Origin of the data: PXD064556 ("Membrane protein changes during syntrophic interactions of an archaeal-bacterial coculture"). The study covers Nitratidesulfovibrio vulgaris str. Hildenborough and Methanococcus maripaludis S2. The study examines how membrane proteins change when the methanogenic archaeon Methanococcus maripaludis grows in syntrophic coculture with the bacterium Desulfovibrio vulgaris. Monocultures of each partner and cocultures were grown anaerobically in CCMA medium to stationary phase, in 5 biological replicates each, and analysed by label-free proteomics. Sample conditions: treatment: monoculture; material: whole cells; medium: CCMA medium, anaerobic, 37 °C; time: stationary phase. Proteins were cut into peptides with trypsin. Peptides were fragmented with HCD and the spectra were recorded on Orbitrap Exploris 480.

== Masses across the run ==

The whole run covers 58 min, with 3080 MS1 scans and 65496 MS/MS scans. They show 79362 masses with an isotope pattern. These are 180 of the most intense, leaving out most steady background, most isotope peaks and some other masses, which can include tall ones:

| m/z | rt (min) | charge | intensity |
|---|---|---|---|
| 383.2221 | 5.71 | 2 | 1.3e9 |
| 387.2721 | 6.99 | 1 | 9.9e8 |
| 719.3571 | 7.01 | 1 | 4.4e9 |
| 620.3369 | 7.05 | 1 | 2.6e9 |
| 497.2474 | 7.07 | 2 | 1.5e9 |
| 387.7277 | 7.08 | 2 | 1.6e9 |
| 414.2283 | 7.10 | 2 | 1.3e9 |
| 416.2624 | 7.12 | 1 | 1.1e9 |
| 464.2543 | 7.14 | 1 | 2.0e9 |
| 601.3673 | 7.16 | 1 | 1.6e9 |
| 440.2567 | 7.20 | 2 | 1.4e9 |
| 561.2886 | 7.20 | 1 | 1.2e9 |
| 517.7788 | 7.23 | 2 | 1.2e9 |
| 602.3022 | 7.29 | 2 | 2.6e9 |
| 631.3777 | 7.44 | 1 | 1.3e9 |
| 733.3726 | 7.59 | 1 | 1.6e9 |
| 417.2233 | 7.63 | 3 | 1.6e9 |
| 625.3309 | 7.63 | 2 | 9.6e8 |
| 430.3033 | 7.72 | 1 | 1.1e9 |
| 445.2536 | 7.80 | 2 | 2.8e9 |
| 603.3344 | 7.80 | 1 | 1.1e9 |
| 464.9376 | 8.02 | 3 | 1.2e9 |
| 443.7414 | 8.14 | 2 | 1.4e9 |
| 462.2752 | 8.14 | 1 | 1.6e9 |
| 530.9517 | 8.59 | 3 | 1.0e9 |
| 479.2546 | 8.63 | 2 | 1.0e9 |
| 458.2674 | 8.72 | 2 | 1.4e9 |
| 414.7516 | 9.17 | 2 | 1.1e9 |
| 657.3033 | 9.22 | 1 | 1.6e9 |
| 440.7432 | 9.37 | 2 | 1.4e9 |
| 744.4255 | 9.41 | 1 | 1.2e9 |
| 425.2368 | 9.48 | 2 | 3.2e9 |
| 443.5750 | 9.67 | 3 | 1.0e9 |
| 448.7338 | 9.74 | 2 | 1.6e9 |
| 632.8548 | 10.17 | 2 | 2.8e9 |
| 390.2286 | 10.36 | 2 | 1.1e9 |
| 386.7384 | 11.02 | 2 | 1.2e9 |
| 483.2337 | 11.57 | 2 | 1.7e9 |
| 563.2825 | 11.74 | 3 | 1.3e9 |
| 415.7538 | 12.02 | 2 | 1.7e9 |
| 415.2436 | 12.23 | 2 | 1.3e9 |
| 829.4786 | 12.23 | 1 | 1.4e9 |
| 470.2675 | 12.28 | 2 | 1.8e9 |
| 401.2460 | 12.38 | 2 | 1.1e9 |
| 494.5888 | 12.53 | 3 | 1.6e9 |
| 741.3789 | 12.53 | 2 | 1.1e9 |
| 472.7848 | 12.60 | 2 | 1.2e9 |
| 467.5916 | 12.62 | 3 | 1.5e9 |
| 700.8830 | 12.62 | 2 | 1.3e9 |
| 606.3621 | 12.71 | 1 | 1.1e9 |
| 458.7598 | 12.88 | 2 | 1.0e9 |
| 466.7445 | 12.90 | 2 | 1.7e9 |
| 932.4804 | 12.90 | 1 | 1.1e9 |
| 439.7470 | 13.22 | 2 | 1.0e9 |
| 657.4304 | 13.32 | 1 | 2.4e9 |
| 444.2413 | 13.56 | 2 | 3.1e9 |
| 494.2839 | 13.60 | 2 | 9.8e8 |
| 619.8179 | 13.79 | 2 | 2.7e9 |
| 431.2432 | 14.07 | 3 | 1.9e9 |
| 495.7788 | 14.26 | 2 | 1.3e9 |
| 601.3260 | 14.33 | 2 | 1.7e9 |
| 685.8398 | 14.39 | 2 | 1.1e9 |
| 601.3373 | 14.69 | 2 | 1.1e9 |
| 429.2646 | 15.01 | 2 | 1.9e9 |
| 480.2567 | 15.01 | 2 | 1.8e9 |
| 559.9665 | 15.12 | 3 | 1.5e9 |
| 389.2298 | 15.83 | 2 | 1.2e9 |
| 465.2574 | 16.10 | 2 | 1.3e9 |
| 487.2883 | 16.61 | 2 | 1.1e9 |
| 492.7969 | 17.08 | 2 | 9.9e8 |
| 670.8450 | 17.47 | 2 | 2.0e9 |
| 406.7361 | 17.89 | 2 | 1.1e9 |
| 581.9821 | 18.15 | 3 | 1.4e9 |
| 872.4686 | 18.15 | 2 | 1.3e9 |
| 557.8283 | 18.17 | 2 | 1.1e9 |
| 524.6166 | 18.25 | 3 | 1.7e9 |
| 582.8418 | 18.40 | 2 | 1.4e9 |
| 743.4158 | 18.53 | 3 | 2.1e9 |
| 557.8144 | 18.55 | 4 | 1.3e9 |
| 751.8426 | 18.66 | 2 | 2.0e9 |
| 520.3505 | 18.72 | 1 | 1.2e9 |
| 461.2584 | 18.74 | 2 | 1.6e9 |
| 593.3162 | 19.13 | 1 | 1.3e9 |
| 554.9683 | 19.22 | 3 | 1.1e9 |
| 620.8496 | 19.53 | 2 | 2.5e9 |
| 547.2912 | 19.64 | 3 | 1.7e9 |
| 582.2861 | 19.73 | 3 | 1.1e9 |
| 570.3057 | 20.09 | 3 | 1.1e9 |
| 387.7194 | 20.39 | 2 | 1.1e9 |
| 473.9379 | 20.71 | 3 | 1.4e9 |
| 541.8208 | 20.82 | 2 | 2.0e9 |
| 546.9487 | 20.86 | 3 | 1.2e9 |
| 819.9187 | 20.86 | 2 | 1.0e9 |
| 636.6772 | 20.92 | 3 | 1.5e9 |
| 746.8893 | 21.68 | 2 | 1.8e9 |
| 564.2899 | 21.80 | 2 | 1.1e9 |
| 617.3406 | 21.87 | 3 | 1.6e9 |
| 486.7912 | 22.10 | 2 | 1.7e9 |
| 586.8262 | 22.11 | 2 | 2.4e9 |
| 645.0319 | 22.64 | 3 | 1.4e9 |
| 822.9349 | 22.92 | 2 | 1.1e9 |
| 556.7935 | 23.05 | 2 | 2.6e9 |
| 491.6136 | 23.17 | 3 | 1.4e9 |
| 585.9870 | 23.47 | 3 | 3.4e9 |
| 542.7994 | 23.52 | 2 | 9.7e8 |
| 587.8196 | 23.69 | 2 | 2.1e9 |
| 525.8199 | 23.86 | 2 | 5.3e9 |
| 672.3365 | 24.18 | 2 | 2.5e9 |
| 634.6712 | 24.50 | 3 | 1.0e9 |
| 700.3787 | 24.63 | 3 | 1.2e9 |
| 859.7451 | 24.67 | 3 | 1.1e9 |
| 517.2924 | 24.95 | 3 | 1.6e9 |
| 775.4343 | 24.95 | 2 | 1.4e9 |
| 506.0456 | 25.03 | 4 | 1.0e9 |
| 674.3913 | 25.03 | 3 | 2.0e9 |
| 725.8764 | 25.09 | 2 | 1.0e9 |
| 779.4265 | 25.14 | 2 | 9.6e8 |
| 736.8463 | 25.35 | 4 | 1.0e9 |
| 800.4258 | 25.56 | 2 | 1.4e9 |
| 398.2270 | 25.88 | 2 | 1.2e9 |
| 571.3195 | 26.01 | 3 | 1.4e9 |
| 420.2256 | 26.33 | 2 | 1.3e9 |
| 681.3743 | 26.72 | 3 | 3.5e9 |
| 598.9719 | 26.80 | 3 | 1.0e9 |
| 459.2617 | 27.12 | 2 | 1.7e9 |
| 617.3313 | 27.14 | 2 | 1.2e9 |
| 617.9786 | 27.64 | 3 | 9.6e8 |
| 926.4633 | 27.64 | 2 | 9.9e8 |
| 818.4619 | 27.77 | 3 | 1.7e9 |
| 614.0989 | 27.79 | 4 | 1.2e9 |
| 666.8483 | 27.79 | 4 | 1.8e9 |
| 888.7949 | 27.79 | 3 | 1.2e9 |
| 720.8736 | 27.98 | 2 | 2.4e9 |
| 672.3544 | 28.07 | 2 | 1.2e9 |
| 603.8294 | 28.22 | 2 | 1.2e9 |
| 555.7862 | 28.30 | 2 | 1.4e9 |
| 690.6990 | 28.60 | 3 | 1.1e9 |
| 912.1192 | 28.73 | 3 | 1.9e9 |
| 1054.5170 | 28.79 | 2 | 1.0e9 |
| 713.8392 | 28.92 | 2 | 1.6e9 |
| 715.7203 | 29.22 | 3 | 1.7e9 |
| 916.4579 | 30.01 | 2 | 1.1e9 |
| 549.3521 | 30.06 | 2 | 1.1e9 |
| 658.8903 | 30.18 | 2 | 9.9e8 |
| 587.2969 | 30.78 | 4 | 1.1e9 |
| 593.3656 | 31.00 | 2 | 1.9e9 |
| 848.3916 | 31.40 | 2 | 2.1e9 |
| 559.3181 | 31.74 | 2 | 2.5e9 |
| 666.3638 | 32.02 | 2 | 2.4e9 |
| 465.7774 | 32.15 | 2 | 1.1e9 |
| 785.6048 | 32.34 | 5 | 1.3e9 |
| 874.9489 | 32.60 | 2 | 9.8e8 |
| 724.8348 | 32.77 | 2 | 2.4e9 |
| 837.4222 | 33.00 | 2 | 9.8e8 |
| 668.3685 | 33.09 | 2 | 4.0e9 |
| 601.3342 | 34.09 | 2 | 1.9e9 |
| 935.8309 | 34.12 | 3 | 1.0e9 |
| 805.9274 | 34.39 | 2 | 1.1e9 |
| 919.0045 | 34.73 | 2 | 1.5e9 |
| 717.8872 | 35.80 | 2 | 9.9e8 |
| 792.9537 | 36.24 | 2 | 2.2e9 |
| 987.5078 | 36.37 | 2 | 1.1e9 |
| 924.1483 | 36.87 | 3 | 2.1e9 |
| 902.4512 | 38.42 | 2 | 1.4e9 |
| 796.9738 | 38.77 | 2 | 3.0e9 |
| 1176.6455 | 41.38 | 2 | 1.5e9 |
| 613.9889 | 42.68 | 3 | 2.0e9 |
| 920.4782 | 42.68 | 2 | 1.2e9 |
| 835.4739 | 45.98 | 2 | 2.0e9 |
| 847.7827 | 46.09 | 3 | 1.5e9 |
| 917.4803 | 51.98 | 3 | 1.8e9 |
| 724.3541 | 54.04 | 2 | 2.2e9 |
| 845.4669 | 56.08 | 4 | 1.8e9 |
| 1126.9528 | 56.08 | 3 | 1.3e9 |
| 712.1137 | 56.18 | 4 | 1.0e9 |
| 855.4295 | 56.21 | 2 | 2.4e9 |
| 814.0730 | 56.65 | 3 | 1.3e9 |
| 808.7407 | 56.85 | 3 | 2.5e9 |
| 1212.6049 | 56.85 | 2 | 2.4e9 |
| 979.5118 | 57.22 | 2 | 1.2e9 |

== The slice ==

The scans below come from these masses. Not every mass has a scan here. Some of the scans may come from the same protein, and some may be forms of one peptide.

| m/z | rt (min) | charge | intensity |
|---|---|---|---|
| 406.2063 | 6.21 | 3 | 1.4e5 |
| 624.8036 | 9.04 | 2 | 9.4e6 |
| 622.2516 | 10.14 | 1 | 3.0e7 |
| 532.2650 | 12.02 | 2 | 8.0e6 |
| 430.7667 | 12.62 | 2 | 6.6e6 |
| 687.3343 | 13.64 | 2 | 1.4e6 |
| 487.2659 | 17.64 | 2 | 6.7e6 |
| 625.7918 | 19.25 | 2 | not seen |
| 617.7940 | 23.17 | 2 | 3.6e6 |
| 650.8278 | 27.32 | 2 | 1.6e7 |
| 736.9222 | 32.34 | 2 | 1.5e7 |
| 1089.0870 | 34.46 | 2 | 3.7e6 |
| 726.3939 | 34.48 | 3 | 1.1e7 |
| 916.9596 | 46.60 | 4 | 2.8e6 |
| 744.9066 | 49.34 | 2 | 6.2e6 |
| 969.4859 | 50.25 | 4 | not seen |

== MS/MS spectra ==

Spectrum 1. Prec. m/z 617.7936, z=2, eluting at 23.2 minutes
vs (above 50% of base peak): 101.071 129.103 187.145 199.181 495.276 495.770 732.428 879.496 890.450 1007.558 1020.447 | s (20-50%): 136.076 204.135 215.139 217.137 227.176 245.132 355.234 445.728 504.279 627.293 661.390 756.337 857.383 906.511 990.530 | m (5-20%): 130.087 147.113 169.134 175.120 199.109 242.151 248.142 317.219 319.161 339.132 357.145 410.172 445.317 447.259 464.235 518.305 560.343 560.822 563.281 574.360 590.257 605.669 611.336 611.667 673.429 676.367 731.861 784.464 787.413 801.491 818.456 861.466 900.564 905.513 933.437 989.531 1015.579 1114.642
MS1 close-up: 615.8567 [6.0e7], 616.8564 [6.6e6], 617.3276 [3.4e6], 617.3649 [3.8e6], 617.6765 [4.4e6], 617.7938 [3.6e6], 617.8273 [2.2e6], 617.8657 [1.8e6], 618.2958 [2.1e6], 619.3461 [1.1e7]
Labelled peaks:
1020.45	y8
187.15	a2
857.38	y7
756.34	y6
136.08	immonium Y
215.14	b2
627.29	y5
175.12	y1
464.24	y4
Best candidate: TIYTEYSMAR
Confidence: high, 99%
Source protein: Glycosyl transferase, family 2 (MMP1170, Q6LY23)
Further peaks fit a co-eluting peptide: LLQFASEKLGK (2+), giving y1 147.11, y2 204.14, b2 227.18, y3 317.22, b3 355.23, y4 445.32, y5 574.36, y6 661.39, y7 732.43, y8 879.50, y9 1007.56

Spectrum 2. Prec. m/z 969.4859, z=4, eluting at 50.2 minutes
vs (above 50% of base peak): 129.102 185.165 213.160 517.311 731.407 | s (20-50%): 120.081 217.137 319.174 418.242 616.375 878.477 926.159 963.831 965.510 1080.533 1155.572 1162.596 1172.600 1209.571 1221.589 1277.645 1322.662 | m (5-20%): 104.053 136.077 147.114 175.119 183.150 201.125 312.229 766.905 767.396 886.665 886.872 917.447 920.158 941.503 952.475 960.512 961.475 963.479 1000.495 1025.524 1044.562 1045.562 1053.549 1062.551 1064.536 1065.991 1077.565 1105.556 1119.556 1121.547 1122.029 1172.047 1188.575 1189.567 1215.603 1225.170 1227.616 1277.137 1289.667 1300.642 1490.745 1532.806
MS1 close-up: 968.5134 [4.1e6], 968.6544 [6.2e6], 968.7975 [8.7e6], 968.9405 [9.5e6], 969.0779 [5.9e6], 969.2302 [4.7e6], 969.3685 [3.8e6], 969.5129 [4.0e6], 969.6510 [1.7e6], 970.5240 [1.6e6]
Labelled peaks:
185.17	a2
213.16	b2
731.41	y7
517.31	y5
120.08	immonium F
319.17	y3
1080.53	y10
965.51	y9
418.24	y4
1209.57	y11
616.38	y6
1277.65	b23^2+ isotope
878.48	y8
1221.59	y33^3+
1322.66	y12
1532.81	y14
312.23	b3
1277.14	b23^2+
766.91	y14^2+
1053.55	y19-NH3^2+
201.13	int. VT
175.12	y1
1188.58	y32^3+
Best candidate: VIVTFDADGQHDPEDIFKVSEPILEDSFDVVVGSR
Confidence: fairly high, 90%
Source protein: Glycosyl transferase, family 2 (MMP1170, Q6LY23)

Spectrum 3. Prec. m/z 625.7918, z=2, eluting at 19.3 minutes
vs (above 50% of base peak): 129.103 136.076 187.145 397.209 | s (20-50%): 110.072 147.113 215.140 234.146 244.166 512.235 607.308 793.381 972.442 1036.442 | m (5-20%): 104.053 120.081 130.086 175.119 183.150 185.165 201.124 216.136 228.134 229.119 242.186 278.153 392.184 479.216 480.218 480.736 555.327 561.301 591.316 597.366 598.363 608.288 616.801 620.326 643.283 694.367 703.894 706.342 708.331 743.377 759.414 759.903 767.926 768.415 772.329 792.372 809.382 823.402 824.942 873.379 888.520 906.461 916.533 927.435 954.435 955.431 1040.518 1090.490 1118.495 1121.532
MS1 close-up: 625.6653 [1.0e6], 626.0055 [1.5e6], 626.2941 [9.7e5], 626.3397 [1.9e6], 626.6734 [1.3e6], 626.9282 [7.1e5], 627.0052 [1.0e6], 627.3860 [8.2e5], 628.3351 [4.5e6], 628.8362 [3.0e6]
Compared with scan 1, the neutral mass is about 16.00 Da heavier. Shared peaks include that scan's b2 and y1. Shifted by that mass: scan 1's y5 to 643.28, y6 to 772.33, y7 to 873.38, y8 to 1036.44.
Labelled peaks:
136.08	immonium Y
187.15	a2
1036.44	y8
972.44	y8-CH4SO
215.14	b2
873.38	y7
772.33	y6
643.28	y5
809.38	y7-CH4SO
175.12	y1
608.29	b5
480.22	y4
104.05	immonium M
708.33	y6-CH4SO
Best candidate: TIYTEYSM(+15.99)AR
Confidence: high, 99%
Source protein: Glycosyl transferase, family 2 (MMP1170, Q6LY23)

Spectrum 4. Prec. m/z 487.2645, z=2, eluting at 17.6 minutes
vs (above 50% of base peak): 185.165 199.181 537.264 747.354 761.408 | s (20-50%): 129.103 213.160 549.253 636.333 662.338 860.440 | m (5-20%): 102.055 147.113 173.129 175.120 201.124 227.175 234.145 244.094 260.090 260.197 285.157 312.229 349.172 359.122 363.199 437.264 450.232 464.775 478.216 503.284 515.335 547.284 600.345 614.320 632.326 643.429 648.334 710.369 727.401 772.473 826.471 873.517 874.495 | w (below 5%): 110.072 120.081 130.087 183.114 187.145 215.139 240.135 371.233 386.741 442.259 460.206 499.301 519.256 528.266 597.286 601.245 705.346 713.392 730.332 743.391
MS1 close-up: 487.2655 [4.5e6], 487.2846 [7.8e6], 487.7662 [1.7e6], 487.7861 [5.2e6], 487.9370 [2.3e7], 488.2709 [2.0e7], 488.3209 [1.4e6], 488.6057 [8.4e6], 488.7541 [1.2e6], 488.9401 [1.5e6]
Labelled peaks:
747.35	y6
199.18	a2
129.10	y1-H2O
860.44	y7
632.33	y5
227.18	b2
147.11	y1
260.20	y2
102.06	immonium E
503.28	y4
614.32	y5-H2O
359.12	int. DEN
371.23	y3-H2O
130.09	y1-NH3
730.33	y6-NH3
Best candidate: LIDENELK
Confidence: high, 98%
Source protein: Glycosyl transferase, family 2 (MMP1170, Q6LY23)
Further peaks fit a co-eluting peptide: VIVLAEDSK (2+), giving b2 213.16, y2 234.15, b3 312.23, y3 349.17, y4 478.22, y5 549.25, y6 662.34, y7 761.41, y8 874.50

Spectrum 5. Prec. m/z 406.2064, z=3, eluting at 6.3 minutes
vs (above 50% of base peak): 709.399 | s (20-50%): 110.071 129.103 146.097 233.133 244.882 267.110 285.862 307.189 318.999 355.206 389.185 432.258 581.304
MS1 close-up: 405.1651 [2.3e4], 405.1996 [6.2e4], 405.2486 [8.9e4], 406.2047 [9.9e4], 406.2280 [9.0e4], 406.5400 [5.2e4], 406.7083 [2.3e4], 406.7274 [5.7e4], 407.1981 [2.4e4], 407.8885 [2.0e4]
Labelled peaks: no assignments
Best candidate: no reliable match

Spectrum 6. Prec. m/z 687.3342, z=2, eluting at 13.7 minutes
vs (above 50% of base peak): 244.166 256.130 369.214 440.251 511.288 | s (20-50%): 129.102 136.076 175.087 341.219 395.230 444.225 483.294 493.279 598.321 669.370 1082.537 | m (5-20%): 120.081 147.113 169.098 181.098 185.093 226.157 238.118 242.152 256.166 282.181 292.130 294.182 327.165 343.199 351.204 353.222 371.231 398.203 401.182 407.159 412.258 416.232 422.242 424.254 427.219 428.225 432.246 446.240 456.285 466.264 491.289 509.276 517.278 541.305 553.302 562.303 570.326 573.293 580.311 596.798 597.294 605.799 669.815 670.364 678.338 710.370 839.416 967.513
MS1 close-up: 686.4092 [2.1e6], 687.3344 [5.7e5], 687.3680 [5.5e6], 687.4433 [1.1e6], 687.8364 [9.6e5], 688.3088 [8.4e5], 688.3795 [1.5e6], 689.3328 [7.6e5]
Labelled peaks:
1082.54	y9
129.10	y1-H2O
136.08	immonium Y
395.23	y3
839.42	y7
147.11	y1
294.18	y2
292.13	b2
597.29	y10-NH3^2+
967.51	y8
596.80	y10-H2O^2+
710.37	y6
605.80	y10^2+
120.08	immonium F
407.16	b3
Best candidate: YQDKESEVTFK
Confidence: high, 99%
Source protein: Uncharacterized protein (MMP1118, Q6LY73)

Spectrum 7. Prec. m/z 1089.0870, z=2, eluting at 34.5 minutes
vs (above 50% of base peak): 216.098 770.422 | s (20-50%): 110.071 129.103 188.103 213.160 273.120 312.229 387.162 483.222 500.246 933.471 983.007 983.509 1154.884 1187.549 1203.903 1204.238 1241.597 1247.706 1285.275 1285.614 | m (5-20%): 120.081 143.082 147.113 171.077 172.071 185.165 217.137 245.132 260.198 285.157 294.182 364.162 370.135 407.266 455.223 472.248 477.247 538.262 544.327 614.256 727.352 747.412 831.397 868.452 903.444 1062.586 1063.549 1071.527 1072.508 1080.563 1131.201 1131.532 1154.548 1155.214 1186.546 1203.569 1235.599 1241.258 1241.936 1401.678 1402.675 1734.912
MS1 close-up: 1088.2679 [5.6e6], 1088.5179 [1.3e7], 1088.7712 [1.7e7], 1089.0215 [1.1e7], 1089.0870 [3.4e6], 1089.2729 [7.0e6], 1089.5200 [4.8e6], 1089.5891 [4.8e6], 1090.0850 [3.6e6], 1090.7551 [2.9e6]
Labelled peaks:
213.16	b2
983.51	y18^2+ isotope
129.10	y1-H2O
312.23	b3
983.01	y18^2+
1247.71	y11
933.47	y17^2+
185.17	a2
147.11	y1
1062.59	y9
831.40	b8
1080.56	precursor-NH3^2+
260.20	y2
747.41	y6
1734.91	y16
Best candidate: IVVMGSEDVGKTTLMENLIK
Confidence: fairly high, 90%
Source protein: Putative GTPase (MMP1715, Q6LWJ4)
Further peaks fit a co-eluting peptide: NTGNLMLFAGDQKIEHLNNDFYGENISKDDADPEHLFK (4+), giving b2 216.10, b3 273.12, y2 294.18, b4 387.16, y3 407.27, b5 500.25, y4 544.33, y6 770.42, y10 1186.55

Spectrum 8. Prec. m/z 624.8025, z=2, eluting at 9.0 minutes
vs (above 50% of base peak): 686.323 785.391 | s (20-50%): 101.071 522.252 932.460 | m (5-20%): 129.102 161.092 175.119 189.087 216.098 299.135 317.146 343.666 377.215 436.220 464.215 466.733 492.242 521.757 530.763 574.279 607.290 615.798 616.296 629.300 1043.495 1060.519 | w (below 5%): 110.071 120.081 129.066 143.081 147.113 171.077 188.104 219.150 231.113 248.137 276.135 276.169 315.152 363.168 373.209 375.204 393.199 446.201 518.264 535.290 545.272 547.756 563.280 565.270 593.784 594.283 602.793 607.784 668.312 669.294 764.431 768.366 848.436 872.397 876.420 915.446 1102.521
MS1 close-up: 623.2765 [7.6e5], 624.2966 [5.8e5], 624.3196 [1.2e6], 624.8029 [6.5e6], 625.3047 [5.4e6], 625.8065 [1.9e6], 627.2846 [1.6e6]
Labelled peaks: no assignments
Best candidate: none found

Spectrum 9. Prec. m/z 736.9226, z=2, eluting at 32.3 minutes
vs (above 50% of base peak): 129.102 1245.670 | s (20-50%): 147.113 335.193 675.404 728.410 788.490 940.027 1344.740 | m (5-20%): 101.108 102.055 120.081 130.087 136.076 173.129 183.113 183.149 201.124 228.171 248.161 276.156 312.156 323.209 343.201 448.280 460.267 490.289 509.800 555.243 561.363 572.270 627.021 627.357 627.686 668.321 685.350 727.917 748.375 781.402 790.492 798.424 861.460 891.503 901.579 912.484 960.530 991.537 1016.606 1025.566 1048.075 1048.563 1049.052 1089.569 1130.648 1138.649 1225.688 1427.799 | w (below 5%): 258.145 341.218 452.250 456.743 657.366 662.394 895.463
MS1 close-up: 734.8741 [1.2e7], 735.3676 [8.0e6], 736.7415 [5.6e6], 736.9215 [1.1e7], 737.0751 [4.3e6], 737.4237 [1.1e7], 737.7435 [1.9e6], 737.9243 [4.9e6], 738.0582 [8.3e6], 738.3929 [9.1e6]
Labelled peaks:
129.10	y1-H2O
1245.67	y11
335.19	y3
728.41	precursor-NH3^2+
1344.74	y12
675.40	y6
788.49	y7
147.11	y1
912.48	b8
1025.57	b9
1130.65	y10
901.58	y8
248.16	y2
448.28	y4
685.35	b6
1138.65	b10
727.92	precursor-H2O^2+
572.27	b5
343.20	b3
1016.61	y9
130.09	y1-NH3
561.36	y5
555.24	b5-NH3
781.40	b7-NH3
228.17	b2
101.11	a1
668.32	b6-NH3
1225.69	b11
895.46	b8-NH3
456.74	b8^2+
341.22	int. IIN
Best candidate: KVDNDIINLLSTK
Confidence: high, 99%
Source protein: Putative GTPase (MMP1715, Q6LWJ4)
Further peaks fit a co-eluting peptide: ISEPPKEPLKEVIEETLEK (3+), giving b2 201.12, y2 276.16, y4 490.29, y6 748.38, y7 861.46, y8 960.53, y9 1089.57, y12 1427.80

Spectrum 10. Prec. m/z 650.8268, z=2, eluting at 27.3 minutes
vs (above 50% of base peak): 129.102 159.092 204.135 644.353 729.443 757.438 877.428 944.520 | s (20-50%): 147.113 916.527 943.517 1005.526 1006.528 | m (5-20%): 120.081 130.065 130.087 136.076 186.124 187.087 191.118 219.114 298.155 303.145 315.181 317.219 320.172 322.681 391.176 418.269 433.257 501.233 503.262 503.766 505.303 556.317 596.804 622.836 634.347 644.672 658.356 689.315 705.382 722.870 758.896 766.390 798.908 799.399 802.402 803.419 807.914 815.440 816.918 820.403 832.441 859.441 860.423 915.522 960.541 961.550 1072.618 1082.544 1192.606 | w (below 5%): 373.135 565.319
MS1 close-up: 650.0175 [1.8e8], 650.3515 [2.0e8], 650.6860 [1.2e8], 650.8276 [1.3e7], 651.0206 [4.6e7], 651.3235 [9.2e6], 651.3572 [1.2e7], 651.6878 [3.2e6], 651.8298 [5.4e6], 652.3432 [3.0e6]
Labelled peaks:
129.10	y1-H2O
147.11	y1
191.12	a2
1082.54	y10
832.44	y8
120.08	immonium F
315.18	y6-NH3^2+
130.09	y1-NH3
136.08	immonium Y
219.11	b2
Best candidate: AFSYDAAEIVSK
Confidence: fairly high, 90%
Source protein: Glycosyl transferase, family 2 (MMP1170, Q6LY23)
Further peaks fit a co-eluting peptide: YRIPNIWKGDAESTIGK (3+), giving y2 204.14, y3 317.22, b2 320.17, y4 418.27, b3 433.26, b5 644.35, y7 705.38, b6 757.44, y8 820.40, y9 877.43, b7 943.52, y10 1005.53

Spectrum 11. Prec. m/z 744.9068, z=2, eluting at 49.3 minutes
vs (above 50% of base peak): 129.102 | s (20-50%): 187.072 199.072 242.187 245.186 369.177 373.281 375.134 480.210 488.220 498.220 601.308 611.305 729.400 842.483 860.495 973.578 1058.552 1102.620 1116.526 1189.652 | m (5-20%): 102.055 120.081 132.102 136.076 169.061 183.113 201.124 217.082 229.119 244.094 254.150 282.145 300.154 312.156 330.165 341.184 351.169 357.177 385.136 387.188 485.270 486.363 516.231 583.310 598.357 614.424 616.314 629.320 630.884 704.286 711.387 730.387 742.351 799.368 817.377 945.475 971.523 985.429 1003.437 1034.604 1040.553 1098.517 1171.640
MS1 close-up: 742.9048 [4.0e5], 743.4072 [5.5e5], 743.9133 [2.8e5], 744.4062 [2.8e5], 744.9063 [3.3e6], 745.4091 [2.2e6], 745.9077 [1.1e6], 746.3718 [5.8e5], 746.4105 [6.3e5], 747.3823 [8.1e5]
Labelled peaks:
860.50	y7
187.07	b2
1189.65	y10
373.28	y3
498.22	b5-H2O
973.58	y8
488.22	int. IMDQ
245.19	y2
369.18	b4-H2O
611.31	b6-H2O
375.13	int. MDQ
842.48	y7-H2O
199.07	int. SE-H2O
1102.62	y9
1116.53	b10
242.19	int. LK
300.15	b3
516.23	b5
1098.52	b10-H2O
217.08	int. SE
1003.44	b9
169.06	b2-H2O
282.15	b3-H2O
357.18	int. DQL
629.32	b6
985.43	b9-H2O
330.17	int. LSE
486.36	y4
201.12	int. LS
742.35	b7-H2O
132.10	y1
102.06	a1
387.19	b4
244.09	int. DQ
485.27	int. DQLK
614.42	y5
183.11	int. LS-H2O
1171.64	y10-H2O
312.16	int. LSE-H2O
Best candidate: EGLSEIMDQLKII
Confidence: high, 99%
Source protein: Putative GTPase (MMP1715, Q6LWJ4)

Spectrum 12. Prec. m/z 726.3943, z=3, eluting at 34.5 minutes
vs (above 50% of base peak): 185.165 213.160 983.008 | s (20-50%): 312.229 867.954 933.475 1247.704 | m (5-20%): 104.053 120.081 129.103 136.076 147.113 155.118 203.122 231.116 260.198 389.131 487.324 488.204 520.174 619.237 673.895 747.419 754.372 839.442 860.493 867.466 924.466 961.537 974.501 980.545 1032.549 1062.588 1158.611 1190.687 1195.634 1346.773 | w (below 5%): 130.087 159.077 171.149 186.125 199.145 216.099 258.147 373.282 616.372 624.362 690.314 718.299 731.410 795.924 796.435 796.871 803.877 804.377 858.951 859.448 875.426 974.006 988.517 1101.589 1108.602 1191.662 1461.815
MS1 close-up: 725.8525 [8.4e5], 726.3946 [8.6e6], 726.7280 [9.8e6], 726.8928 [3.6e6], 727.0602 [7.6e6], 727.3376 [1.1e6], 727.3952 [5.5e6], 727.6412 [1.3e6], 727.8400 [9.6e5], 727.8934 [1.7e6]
Same neutral mass as scan 7, in a different charge state and at about the same time. The peaks in common include that scan's b2, b3, y1, y2, y9, y11, y17^2+ and y18^2+.
Labelled peaks:
185.17	a2
213.16	b2
983.01	y18^2+
867.95	y16^2+
933.48	y17^2+
1247.70	y11
312.23	b3
1062.59	y9
129.10	y1-H2O
203.12	int. VM-CO
147.11	y1
1032.55	y19^2+
260.20	y2
961.54	y8
839.44	y15^2+
974.50	y18-NH3^2+
389.13	int. GSED
487.32	y4
860.49	y7
1346.77	y12
924.47	y17-H2O^2+
673.90	y12^2+
104.05	immonium M
1190.69	y10
231.12	int. VM
974.01	y18-H2O^2+
731.41	y13^2+
171.15	int. VV-CO
199.15	int. VV
616.37	y5
130.09	y1-NH3
859.45	y16-NH3^2+
1461.82	y13
624.36	y11^2+
795.92	y14^2+
186.13	int. GK
373.28	y3
858.95	y16-H2O^2+
Best candidate: IVVMGSEDVGKTTLMENLIK
Confidence: high, 99%
Source protein: Putative GTPase (MMP1715, Q6LWJ4)

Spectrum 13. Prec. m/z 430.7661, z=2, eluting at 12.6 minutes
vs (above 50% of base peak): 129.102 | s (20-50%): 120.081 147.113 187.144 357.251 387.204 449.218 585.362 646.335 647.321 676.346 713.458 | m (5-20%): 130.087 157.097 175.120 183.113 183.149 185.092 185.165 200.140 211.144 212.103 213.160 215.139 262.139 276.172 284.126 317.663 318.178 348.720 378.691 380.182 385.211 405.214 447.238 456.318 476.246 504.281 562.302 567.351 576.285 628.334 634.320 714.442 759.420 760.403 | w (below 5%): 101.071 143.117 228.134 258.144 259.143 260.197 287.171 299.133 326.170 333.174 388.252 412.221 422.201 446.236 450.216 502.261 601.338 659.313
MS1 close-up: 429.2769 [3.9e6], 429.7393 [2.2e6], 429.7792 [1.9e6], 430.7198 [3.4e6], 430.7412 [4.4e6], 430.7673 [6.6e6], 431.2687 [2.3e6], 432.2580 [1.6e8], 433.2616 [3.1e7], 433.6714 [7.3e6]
Labelled peaks:
129.10	y1-H2O
357.25	y3
585.36	y5
120.08	immonium F
147.11	y1
387.20	b3-H2O
713.46	y6
130.09	y1-NH3
567.35	y5-H2O
504.28	b4
456.32	y4
276.17	b2
348.72	y6-NH3^2+
405.21	b3
601.34	b5
260.20	y2
259.14	b2-NH3
326.17	int. EVP
Best candidate: FKEVPIK
Confidence: high, 99%
Source protein: Glycosyl transferase, family 2 (MMP1170, Q6LY23)
Further peaks fit a co-eluting peptide: SPNIMGGGK (2+), giving b2 185.09, b3 299.13, y4 318.18, b4 412.22, y5 449.22, y6 562.30, y7 676.35

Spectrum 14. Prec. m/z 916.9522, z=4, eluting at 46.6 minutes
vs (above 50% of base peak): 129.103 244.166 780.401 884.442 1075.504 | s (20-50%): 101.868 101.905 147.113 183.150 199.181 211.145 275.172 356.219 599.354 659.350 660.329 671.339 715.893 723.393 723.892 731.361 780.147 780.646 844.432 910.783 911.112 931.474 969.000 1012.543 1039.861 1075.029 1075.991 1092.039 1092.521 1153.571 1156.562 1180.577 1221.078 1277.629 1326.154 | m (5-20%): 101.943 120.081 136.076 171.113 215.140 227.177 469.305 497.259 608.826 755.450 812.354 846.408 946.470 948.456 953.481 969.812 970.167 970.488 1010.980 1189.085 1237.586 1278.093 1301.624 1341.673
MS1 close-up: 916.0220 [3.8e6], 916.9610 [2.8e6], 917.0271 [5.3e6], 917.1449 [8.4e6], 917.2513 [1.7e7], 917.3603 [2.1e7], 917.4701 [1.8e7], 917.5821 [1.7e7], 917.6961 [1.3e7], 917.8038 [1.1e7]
Labelled peaks: no assignments
Best candidate: no reliable match

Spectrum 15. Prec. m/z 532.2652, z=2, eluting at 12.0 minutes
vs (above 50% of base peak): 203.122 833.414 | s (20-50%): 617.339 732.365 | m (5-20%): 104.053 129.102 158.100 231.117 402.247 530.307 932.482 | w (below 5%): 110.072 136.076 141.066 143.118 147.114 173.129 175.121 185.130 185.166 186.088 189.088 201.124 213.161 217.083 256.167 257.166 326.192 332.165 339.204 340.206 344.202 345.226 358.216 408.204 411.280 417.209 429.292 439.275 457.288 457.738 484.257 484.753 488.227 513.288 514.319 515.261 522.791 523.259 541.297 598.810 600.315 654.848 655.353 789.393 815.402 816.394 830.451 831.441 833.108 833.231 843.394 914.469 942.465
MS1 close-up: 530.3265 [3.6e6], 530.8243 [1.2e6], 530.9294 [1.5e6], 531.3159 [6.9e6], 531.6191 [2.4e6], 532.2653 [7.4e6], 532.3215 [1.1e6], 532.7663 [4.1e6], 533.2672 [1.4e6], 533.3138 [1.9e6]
Labelled peaks:
833.41	y8
203.12	a2
617.34	y6
732.37	y7
231.12	b2
104.05	immonium M
932.48	y9
402.25	y4
530.31	y5
523.26	precursor-H2O^2+
815.40	y8-H2O
201.12	int. VT
175.12	y1
217.08	int. TD
816.39	y8-NH3
914.47	y9-H2O
457.74	y9-H2O^2+
408.20	y8-H2O^2+
332.17	b3
186.09	int. QG
173.13	int. VT-CO
417.21	y8^2+
345.23	y3
600.32	y6-NH3
189.09	int. TD-CO
Best candidate: MVTDSQGGLR
Confidence: high, 99%
Source protein: Glycosyl transferase, family 2 (MMP1170, Q6LY23)

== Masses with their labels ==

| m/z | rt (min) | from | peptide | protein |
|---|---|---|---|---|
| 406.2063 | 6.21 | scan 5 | unassigned | - |
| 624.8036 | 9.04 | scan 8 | unassigned | - |
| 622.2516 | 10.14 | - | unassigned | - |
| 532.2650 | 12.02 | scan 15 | MVTDSQGGLR | Glycosyl transferase, family 2 (Q6LY23) |
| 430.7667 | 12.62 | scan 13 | FKEVPIK | Glycosyl transferase, family 2 (Q6LY23) |
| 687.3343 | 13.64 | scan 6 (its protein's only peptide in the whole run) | YQDKESEVTFK | Uncharacterized protein (Q6LY73) (rests on one peptide) |
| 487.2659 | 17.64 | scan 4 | LIDENELK | Glycosyl transferase, family 2 (Q6LY23) |
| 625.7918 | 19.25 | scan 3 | TIYTEYSM(+15.99)AR | Glycosyl transferase, family 2 (Q6LY23) |
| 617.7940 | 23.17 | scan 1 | TIYTEYSMAR | Glycosyl transferase, family 2 (Q6LY23) |
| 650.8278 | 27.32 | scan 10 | AFSYDAAEIVSK | Glycosyl transferase, family 2 (Q6LY23) |
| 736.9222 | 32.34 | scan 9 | KVDNDIINLLSTK | Putative GTPase (Q6LWJ4) |
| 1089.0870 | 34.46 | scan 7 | IVVMGSEDVGKTTLMENLIK | Putative GTPase (Q6LWJ4) |
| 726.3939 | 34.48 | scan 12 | IVVMGSEDVGKTTLMENLIK | Putative GTPase (Q6LWJ4) |
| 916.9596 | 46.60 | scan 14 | unassigned | - |
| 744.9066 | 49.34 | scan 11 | EGLSEIMDQLKII | Putative GTPase (Q6LWJ4) |
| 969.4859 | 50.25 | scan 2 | VIVTFDADGQHDPEDIFKVSEPILEDSFDVVVGSR | Glycosyl transferase, family 2 (Q6LY23) |

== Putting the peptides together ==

- Scans 1, 2, 3, 4, 10, 13 and 15: 6 peptides of Glycosyl transferase, family 2 (MMP1170, Q6LY23). These scans cover residues 83-125, 149-170 and 194-210 of its 230 residues.
- Scans 7, 9, 11 and 12: 3 peptides of Putative GTPase (MMP1715, Q6LWJ4). These scans cover residues 7-26, 89-101 and 145-157 of its 157 residues.